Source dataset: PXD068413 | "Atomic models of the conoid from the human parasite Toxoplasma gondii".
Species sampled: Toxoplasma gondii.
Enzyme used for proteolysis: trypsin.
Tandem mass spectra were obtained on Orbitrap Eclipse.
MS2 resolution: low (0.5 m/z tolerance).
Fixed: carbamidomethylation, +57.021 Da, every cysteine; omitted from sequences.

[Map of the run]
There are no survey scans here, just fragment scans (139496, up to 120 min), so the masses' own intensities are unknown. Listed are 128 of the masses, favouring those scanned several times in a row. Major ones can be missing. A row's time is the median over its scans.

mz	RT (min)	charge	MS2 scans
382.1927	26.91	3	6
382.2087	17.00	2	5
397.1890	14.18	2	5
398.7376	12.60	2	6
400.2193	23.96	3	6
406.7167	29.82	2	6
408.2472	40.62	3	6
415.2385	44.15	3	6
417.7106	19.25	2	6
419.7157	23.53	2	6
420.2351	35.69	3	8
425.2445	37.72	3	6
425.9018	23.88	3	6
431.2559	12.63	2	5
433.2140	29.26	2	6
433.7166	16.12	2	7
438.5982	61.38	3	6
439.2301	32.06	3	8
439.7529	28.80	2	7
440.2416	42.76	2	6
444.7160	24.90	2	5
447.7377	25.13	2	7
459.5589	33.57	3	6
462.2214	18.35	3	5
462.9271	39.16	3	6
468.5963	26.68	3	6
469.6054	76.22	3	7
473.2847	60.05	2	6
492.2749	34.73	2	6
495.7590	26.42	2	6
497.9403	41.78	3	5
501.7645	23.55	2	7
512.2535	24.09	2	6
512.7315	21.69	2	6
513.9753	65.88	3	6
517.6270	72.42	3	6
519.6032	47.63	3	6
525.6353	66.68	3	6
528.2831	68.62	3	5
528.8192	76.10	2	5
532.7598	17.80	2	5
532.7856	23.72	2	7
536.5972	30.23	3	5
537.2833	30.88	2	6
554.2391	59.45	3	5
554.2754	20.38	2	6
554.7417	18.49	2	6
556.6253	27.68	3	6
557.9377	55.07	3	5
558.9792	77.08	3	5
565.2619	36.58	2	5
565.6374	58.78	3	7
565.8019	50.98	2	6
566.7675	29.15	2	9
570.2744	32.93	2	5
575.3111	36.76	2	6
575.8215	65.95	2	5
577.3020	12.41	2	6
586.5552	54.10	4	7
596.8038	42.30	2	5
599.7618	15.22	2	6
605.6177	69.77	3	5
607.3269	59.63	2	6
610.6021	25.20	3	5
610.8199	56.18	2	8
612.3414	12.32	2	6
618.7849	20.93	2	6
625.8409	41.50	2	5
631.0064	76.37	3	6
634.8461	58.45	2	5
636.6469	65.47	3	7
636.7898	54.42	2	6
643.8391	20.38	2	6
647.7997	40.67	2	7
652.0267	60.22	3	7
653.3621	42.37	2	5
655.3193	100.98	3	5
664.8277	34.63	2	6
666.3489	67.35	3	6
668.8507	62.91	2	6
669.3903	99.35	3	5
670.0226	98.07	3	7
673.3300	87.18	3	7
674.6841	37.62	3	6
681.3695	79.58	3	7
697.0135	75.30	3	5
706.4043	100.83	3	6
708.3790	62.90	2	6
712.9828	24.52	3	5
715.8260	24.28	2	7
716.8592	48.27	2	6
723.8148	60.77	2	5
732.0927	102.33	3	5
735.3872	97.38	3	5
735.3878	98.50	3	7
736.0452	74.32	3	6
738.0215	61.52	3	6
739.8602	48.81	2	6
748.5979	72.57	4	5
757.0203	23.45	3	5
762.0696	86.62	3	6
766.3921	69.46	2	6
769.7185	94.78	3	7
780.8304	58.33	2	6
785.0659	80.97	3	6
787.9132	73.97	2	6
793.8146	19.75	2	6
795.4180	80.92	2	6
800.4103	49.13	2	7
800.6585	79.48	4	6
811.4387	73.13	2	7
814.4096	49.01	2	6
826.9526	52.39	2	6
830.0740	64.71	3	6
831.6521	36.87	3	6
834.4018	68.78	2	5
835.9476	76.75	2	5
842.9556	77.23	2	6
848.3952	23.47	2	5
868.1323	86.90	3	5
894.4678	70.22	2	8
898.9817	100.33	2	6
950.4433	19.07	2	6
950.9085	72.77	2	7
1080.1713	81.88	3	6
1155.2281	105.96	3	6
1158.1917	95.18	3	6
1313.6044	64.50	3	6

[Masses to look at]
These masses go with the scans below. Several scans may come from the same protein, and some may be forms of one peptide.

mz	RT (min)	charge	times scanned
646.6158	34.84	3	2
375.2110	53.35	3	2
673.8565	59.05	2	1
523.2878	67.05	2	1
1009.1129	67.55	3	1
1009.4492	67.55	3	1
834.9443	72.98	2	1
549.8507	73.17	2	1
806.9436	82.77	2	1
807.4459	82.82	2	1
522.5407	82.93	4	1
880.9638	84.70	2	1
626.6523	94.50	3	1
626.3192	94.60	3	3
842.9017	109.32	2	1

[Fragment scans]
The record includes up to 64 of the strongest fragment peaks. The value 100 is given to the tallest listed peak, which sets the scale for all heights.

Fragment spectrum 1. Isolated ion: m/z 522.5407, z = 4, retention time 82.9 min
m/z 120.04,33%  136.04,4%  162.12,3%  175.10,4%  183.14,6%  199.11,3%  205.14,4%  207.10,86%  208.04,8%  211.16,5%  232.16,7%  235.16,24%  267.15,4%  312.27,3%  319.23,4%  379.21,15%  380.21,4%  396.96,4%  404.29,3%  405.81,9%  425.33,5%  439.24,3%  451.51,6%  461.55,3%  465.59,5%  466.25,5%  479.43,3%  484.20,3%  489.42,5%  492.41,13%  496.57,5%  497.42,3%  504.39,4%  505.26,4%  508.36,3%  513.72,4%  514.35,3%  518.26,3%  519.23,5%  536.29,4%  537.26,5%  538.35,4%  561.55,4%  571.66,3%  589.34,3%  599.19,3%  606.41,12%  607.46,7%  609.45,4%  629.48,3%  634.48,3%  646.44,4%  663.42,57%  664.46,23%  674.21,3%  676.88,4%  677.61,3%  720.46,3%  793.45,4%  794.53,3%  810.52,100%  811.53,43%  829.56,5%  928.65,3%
Candidate sequences: {"HAQLSPTPLVDVGYALLHR": 0.99}
From: Phosphodiesterase (TGME49_202540, S8F656)
Assignments: imm(Y) at 136.04, y1 at 175.10, y2 at 312.27, b3-H2O at 319.23, y3 at 425.33, b5 at 537.26, a6 at 606.41, y5 at 609.45, b6 at 634.48, y15-H2O++ at 810.52, y7 at 829.56, y8 at 928.65

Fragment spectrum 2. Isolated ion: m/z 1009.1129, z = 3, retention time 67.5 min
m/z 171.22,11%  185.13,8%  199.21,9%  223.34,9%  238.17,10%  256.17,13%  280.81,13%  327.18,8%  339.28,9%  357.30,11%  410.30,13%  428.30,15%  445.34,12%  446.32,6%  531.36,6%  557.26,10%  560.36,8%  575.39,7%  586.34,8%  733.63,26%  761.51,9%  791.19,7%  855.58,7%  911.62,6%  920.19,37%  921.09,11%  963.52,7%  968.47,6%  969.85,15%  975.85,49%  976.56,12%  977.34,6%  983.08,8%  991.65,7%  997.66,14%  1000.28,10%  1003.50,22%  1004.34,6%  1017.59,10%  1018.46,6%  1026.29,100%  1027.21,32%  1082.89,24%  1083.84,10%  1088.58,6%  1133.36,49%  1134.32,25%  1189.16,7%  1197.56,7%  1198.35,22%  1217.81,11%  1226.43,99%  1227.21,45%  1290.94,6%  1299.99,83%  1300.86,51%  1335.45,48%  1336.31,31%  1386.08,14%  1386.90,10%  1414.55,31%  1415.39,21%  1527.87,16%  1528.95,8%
Candidate sequences: {"TPGTAFGETLPDEEDIQYEEQDDRGGR": 0.99}
From: Uncharacterized protein (TGME49_221370, S8FE04)
Assignments: a2 at 171.22, b2 at 199.21, y4++ at 223.34, b3-H2O at 238.17, b3 at 256.17, y5++ at 280.81, b4-H2O at 339.28, b4 at 357.30, b5-H2O at 410.30, b5 at 428.30, y4 at 445.34, y9++ at 531.36, b6-H2O at 557.26, y5 at 560.36, b6 at 575.39, y12++ at 733.63, b8 at 761.51, y13++ at 791.19, y14++ at 855.58, y15++ at 920.19, y16-H2O++ at 968.47, y26+++ at 975.85, b18++ at 983.08, precursor-H2O+++ at 1003.50, y17++ at 1026.29, y18++ at 1082.89, y19++ at 1133.36, y20++ at 1197.56, y21++ at 1226.43, y22++ at 1299.99, y23++ at 1335.45, y24++ at 1386.08, y25++ at 1414.55

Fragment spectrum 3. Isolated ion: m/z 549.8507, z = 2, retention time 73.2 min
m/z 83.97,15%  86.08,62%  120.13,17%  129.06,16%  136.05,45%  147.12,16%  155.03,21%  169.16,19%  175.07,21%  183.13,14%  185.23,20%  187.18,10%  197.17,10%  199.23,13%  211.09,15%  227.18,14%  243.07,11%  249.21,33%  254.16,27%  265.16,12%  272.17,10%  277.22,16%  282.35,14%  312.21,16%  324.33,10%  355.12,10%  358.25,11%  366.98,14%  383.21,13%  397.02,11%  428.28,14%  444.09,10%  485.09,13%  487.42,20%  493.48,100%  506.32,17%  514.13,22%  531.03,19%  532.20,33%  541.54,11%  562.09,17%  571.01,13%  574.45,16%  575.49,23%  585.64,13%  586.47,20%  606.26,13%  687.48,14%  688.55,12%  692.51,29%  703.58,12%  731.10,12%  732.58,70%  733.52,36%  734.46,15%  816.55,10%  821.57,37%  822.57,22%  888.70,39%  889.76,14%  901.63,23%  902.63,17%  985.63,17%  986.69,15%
Candidate sequences: not identified

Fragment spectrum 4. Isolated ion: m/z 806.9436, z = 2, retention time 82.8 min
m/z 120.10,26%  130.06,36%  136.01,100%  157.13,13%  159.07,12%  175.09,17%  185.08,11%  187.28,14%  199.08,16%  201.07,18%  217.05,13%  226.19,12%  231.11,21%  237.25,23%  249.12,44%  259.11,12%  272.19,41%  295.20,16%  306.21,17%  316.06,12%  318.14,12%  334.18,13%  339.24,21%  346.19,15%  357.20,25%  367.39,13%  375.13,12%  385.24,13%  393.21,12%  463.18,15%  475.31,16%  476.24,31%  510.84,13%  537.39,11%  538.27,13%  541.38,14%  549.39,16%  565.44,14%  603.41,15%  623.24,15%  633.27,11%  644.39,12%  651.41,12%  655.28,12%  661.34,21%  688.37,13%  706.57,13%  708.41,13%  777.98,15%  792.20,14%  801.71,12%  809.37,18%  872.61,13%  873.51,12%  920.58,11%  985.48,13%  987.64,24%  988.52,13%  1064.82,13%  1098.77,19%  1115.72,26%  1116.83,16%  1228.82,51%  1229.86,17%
Candidate sequences: {"EAAILQDALLVEAEK": 0.99}
From: Uncharacterized protein (TGME49_221370, S8FE04)
Assignments: y1-NH3 at 130.06, b2 at 201.07, y2-NH3 at 259.11, b3 at 272.19, a4 at 357.20, b4-H2O at 367.39, b4 at 385.24, y4 at 476.24, y6 at 688.37, y7 at 801.71, y8 at 872.61, y9 at 987.64, y9 isotope at 988.52, y10 at 1115.72, y10 isotope at 1116.83, y11 at 1228.82, y11 isotope at 1229.86

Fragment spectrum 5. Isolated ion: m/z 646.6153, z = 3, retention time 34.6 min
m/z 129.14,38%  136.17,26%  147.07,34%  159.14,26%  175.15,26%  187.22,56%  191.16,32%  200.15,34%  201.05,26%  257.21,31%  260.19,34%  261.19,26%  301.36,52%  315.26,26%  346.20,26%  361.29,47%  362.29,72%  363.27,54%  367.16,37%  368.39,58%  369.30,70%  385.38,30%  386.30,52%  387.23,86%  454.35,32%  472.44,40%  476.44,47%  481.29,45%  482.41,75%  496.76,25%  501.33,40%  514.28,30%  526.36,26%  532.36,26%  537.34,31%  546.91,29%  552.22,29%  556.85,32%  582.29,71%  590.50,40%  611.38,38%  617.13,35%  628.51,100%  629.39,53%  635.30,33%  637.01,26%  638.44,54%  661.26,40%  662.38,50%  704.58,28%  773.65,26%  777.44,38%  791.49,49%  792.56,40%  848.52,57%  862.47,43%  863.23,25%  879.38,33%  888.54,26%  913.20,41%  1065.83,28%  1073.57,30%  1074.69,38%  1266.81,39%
Candidate sequences: {"LTCCHPGTYADDCIVR": 0.99}
From: rRNA-processing protein FCF1, putative (TGME49_319950, A0A125YJB4)
Assignments: imm(Y) at 136.17, y1 at 175.15, a2 at 187.22, y3-H2O at 369.30, b6++ at 385.38, y3 at 387.23, y9++ at 556.85, y5 at 662.38, y13-H2O++ at 773.65, y6 at 777.44, y7 at 848.52, y14++ at 862.47, y15++ at 913.20, y11 at 1266.81

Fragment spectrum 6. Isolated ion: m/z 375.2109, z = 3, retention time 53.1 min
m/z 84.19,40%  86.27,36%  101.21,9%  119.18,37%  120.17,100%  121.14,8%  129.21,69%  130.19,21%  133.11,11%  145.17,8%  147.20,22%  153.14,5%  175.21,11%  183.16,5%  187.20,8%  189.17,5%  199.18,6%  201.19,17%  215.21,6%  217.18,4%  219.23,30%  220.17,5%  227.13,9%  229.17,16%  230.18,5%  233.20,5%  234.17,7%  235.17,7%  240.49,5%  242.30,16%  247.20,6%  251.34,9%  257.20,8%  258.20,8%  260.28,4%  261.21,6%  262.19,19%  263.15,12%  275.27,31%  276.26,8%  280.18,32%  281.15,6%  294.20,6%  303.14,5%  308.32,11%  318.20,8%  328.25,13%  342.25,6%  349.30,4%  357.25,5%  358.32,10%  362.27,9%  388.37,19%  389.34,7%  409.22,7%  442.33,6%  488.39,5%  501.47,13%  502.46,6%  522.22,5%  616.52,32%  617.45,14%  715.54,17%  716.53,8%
Candidate sequences: {"TCFVDLLKK": 0.99}
From: IMC sub-compartment protein ISP1 (ISP1, A0A125YZB4)
Assignments: imm(L/I) at 86.27, imm(F) at 120.17, y1-H2O at 129.21, y1 at 147.20, a2 at 234.17, y4++ at 251.34, b2 at 262.19, y2 at 275.27, y6++ at 358.32, y3 at 388.37, y3 isotope at 389.34, b3 at 409.22, y4 at 501.47, y4 isotope at 502.46, y5 at 616.52, y5 isotope at 617.45, y6 at 715.54, y6 isotope at 716.53

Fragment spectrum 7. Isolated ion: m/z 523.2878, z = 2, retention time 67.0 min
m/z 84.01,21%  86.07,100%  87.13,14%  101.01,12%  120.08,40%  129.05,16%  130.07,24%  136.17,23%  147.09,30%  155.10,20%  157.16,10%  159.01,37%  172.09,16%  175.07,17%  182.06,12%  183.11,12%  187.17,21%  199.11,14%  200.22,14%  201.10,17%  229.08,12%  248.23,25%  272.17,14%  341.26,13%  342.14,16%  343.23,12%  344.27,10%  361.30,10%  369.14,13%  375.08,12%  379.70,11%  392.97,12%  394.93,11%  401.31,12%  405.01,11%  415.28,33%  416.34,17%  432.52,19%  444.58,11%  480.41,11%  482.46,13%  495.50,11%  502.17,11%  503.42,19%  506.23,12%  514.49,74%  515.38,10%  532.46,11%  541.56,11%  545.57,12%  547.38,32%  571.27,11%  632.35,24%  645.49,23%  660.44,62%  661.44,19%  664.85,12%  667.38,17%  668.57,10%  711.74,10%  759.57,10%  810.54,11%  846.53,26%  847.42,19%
Candidate sequences: {"QAWLDALTK": 0.99}
From: Uncharacterized protein (TGME49_221370, S8FE04)
Assignments: imm(L/I) at 86.07, y1 at 147.09, imm(W) at 159.01, a2 at 172.09, b2-H2O at 182.06, b2-NH3 at 183.11, b2 at 200.22, y2 at 248.23, y3 at 361.30, b3-NH3 at 369.14, precursor-H2O++ at 514.49, y5 at 547.38, y6 at 660.44, y6 isotope at 661.44, b6-H2O at 667.38, y7 at 846.53

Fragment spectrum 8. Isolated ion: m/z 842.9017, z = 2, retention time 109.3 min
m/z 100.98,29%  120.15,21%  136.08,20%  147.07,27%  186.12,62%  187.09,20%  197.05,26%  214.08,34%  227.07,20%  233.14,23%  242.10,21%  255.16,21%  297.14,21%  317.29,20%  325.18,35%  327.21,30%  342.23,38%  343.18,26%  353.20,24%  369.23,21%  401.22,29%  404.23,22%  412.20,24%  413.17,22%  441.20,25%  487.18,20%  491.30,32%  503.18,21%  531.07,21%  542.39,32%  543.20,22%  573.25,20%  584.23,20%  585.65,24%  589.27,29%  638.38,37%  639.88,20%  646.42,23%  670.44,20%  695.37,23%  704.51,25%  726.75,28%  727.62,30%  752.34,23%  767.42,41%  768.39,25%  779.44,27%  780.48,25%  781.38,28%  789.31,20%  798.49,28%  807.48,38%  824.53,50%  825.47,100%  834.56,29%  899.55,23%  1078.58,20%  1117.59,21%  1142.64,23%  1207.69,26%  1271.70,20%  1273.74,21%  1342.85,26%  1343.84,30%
Candidate sequences: unassigned

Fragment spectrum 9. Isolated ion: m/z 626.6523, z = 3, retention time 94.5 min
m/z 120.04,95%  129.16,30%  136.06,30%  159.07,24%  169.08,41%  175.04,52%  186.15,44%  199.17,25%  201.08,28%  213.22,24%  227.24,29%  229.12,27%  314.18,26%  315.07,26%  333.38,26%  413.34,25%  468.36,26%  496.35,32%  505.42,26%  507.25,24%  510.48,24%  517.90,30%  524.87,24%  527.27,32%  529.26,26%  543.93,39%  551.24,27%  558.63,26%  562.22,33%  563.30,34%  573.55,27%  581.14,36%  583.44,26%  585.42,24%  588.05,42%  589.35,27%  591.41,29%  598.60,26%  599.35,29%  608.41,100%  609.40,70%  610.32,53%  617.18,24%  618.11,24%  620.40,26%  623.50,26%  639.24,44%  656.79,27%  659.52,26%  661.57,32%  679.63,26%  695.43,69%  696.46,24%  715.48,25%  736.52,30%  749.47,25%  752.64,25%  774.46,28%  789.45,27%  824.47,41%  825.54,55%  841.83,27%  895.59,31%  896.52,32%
Candidate sequences: {"GQIEALVEAAAESGFAASR with an M+1 precursor": 0.99}
From: Uncharacterized protein (TGME49_221370, S8FE04)
Assignments: imm(F) at 120.04, b2 at 186.15, y3 at 333.38, b11++ at 527.27, y5 at 551.24, y6 at 608.41, precursor-H2O+++ at 620.40, y7 at 695.43, y7 isotope at 696.46, y8 at 824.47, y9 at 895.59

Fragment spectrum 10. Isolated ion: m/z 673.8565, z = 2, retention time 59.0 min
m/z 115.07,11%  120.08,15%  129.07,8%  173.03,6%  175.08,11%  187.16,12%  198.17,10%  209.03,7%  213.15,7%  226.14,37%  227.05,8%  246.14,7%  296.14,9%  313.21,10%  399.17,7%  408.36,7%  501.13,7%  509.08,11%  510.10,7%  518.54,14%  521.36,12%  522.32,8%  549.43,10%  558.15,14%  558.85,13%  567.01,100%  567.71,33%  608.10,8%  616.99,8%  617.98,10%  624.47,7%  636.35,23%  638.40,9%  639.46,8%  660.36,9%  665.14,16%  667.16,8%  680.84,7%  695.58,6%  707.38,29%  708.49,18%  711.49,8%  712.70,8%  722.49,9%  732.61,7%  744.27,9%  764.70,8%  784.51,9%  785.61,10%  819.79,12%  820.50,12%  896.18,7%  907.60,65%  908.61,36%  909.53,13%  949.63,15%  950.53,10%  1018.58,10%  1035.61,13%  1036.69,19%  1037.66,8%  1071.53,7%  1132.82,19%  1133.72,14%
Candidate sequences: {"LTPQSLADFQAR": 0.99}
From: Phosphodiesterase (TGME49_202540, S8F656)
Assignments: imm(F) at 120.08, y1 at 175.08, a2 at 187.16, y2 at 246.14, y9++ at 518.54, y4 at 521.36, y10++ at 567.01, y5 at 636.35, precursor-H2O++ at 665.14, y6 at 707.38, b7 at 711.49, y7 at 820.50, y8 at 907.60, y8 isotope at 908.61, y9-NH3 at 1018.58, y9 at 1035.61

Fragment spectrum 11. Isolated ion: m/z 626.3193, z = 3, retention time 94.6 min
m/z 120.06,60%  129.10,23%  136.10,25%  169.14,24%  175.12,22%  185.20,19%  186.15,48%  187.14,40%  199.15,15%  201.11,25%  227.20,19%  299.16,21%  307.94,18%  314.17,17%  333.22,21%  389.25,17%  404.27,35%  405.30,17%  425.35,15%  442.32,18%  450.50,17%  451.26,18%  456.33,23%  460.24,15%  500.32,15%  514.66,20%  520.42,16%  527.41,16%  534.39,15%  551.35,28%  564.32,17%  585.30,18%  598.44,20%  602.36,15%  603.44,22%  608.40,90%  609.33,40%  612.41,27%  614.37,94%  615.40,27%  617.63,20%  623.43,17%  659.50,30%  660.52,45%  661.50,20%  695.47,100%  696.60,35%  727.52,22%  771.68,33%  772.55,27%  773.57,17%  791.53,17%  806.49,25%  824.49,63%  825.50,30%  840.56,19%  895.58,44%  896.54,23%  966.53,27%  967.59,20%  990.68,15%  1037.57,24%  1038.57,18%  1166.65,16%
Candidate sequences: {"GQIEALVEAAAESGFAASR": 0.99}
From: Uncharacterized protein (TGME49_221370, S8FE04)
Assignments: imm(F) at 120.06, b2-NH3 at 169.14, y1 at 175.12, b2 at 186.15, b3 at 299.16, y3 at 333.22, y4 at 404.27, b9++ at 456.33, b11++ at 527.41, y5 at 551.35, y6 at 608.40, y6 isotope at 609.33, b6 at 612.41, y7 at 695.47, y7 isotope at 696.60, y8-H2O at 806.49, y8 at 824.49, y8 isotope at 825.50, b8 at 840.56, y9 at 895.58, y9 isotope at 896.54, y10 at 966.53, y10 isotope at 967.59, y11 at 1037.57, y11 isotope at 1038.57, y12 at 1166.65

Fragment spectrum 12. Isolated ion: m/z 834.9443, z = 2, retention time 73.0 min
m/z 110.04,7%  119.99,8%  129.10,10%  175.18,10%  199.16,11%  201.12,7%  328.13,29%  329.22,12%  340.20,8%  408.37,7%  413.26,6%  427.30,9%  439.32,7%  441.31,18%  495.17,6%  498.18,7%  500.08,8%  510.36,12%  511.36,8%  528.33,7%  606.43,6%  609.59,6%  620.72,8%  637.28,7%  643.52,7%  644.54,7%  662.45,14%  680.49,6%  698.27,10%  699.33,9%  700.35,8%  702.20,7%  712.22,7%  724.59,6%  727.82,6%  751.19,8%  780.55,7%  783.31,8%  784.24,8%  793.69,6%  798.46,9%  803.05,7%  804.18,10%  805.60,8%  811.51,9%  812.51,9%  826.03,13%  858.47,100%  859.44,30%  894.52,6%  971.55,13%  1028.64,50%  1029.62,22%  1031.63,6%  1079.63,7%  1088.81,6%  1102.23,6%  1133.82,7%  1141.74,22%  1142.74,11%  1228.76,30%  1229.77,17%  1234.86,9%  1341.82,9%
Candidate sequences: {"TPELSLGIPVSEEAAR": 0.99}
From: Phosphodiesterase (TGME49_202540, S8F656)
Assignments: y1 at 175.18, b2 at 199.16, b3 at 328.13, a4 at 413.26, b4 at 441.31, b5-H2O at 510.36, b5 at 528.33, y6 at 662.45, b7-H2O at 680.49, b8 at 811.51, precursor-H2O++ at 826.03, y8 at 858.47, y8 isotope at 859.44, y9 at 971.55, y10 at 1028.64, y10 isotope at 1029.62, y11 at 1141.74, y11 isotope at 1142.74, y12 at 1228.76, y12 isotope at 1229.77, y13 at 1341.82

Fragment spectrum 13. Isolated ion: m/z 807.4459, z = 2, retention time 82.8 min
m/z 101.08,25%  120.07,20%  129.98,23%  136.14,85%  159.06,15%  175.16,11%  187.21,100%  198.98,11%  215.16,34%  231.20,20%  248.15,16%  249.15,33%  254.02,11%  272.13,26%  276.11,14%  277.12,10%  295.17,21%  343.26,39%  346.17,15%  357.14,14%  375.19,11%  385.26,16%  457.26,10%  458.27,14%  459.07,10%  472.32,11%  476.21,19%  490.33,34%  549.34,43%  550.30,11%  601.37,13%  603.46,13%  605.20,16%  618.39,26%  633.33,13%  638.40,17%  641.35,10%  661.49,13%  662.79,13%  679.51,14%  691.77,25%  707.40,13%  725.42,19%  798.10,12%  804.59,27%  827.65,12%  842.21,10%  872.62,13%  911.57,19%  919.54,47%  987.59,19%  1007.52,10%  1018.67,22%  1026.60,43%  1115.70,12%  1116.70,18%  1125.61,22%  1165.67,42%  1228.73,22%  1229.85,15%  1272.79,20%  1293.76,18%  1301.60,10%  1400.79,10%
Candidate sequences: {"EAAILQDALLVEAEK with an M+1 precursor": 0.99}
From: Uncharacterized protein (TGME49_221370, S8FE04)
Assignments: b3-H2O at 254.02, b3 at 272.13, y2 at 276.11, a4 at 357.14, b4 at 385.26, y4-H2O at 458.27, y4 at 476.21, y10-H2O++ at 549.34, precursor-H2O++ at 798.10, y8 at 872.62, y9 at 987.59, y10 at 1115.70, y11 at 1228.73, y11 isotope at 1229.85

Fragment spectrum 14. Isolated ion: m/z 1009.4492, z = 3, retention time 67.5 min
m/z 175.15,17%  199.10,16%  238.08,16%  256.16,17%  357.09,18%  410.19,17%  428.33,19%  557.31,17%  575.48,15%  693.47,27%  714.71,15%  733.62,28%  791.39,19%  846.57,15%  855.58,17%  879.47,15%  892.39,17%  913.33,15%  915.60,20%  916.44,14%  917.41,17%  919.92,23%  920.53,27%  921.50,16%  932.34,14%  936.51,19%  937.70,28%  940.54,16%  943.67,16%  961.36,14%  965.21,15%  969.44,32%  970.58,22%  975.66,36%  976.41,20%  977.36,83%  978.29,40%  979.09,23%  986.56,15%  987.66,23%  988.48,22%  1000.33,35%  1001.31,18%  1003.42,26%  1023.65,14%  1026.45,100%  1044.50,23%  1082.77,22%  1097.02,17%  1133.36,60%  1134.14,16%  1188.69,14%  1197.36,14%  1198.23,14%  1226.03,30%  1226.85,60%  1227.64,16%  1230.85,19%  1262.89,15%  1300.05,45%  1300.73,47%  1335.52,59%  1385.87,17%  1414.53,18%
Candidate sequences: {"TPGTAFGETLPDEEDIQ[Deamidated]YEEQDDRGGR": 0.45, "TPGTAFGETLPDEEDIQYEEQ[Deamidated]DDRGGR": 0.30, "TPGTAFGETLPDEEDIQYEEQDDRGGR with an M+1 precursor": 0.15}
The extra dalton could be deamidation or an isotope peak.
From: Uncharacterized protein (TGME49_221370, S8FE04)
Assignments under the best match: y1 at 175.15, b2 at 199.10, b3-H2O at 238.08, b3 at 256.16, b4 at 357.09, b5-H2O at 410.19, b5 or y4-NH3 at 428.33, b6-H2O at 557.31, y13++ at 791.39, y15++ at 920.53, y8 at 932.34, y25+++ at 943.67, b10 at 975.66, y17++ at 1026.45, y9-NH3 or a11 at 1044.50, y19++ at 1133.36, y20++ at 1198.23, y21++ at 1226.85, y22++ at 1300.05, y23++ at 1335.52, y25++ at 1414.53

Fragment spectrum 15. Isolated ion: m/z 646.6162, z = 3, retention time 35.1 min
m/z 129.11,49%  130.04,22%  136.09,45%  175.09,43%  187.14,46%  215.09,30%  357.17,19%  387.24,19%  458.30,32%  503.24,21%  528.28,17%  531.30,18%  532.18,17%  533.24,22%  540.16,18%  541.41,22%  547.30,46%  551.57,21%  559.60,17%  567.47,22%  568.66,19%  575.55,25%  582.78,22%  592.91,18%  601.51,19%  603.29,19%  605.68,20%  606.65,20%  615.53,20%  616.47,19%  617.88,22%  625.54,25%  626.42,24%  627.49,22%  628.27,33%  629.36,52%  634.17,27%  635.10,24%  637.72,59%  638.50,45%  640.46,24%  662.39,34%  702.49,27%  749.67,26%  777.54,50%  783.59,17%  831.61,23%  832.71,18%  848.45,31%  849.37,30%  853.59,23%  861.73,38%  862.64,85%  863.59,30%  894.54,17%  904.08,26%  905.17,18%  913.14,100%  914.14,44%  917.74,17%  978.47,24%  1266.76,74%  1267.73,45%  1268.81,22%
The same precursor as scan 5 and at about the same time. The peaks in common include scan 5's y1, y3, y5, y6, y7, y11, y14++ and y15++.
Candidate sequences: {"LTCCHPGTYADDCIVR": 0.99}
From: rRNA-processing protein FCF1, putative (TGME49_319950, A0A125YJB4)
Assignments: imm(Y) at 136.09, y1 at 175.09, a2 at 187.14, b2 at 215.09, b3-H2O at 357.17, y3 at 387.24, y4 at 547.30, y14+++ at 575.55, y11++ at 634.17, y5 at 662.39, y12++ at 702.49, y6 at 777.54, y7 at 848.45, y14-H2O++ at 853.59, y14++ at 862.64, y15-H2O++ at 904.08, y15++ at 913.14, y11 at 1266.76, y11 isotope at 1267.73

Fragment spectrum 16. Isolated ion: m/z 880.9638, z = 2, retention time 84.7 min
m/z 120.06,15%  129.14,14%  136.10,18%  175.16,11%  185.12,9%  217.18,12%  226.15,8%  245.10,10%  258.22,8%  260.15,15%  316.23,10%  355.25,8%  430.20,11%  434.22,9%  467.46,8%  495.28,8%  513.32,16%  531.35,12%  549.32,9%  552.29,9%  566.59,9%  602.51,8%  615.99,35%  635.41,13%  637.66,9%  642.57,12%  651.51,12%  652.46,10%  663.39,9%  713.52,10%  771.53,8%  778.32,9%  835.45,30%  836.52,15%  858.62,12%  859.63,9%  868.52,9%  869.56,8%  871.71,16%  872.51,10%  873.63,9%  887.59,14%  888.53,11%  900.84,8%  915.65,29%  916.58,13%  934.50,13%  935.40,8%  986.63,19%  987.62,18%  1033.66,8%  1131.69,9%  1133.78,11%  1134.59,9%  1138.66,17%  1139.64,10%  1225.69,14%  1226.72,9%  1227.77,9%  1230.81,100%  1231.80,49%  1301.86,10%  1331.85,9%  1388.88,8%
Candidate sequences: {"SGDLGTPFAGSEALALVR": 0.99}
From: Phosphodiesterase (TGME49_202540, S8F656)
Assignments: imm(F) at 120.06, y1 at 175.16, b3 at 260.15, b4-H2O at 355.25, b5 at 430.20, b6-H2O at 513.32, b6 at 531.35, y12++ at 615.99, y6 at 642.57, y7 at 771.53, y8 at 858.62, y9 at 915.65, y9 isotope at 916.58, y10 at 986.63, y11 at 1133.78, y11 isotope at 1134.59, y12 at 1230.81, y12 isotope at 1231.80, y13 at 1331.85, y14 at 1388.88

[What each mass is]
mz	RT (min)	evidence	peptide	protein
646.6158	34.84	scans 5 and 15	LTCCHPGTYADDCIVR	rRNA-processing protein FCF1, putative (A0A125YJB4)
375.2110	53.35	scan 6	TCFVDLLKK	ISP1
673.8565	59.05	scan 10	LTPQSLADFQAR	Phosphodiesterase (S8F656)
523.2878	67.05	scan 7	QAWLDALTK	Uncharacterized protein (S8FE04)
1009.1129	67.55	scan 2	TPGTAFGETLPDEEDIQYEEQDDRGGR	Uncharacterized protein (S8FE04)
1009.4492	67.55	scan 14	TPGTAFGETLPDEEDIQ[Deamidated]YEEQDDRGGR (uncertain)	Uncharacterized protein (S8FE04)
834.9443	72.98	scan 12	TPELSLGIPVSEEAAR	Phosphodiesterase (S8F656)
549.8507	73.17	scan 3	unknown	-
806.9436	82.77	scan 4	EAAILQDALLVEAEK	Uncharacterized protein (S8FE04)
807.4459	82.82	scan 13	EAAILQDALLVEAEK with an M+1 precursor	Uncharacterized protein (S8FE04)
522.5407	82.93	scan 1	HAQLSPTPLVDVGYALLHR	Phosphodiesterase (S8F656)
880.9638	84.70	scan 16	SGDLGTPFAGSEALALVR	Phosphodiesterase (S8F656)
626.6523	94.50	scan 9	GQIEALVEAAAESGFAASR with an M+1 precursor	Uncharacterized protein (S8FE04)
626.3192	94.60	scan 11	GQIEALVEAAAESGFAASR	Uncharacterized protein (S8FE04)
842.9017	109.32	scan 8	unknown	-

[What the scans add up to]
- Scans 1, 10, 12 and 16: 4 peptides of Phosphodiesterase (TGME49_202540, S8F656). These scans cover residues 1050-1067, 1240-1251, 1267-1282 and 1291-1309 of its 1670 residues.
- Scans 2, 4, 7, 9, 11, 13 and 14: 4 peptides of Uncharacterized protein (TGME49_221370, S8FE04). These scans cover residues 161-187, 236-244, 250-268 and 342-356 of its 1346 residues.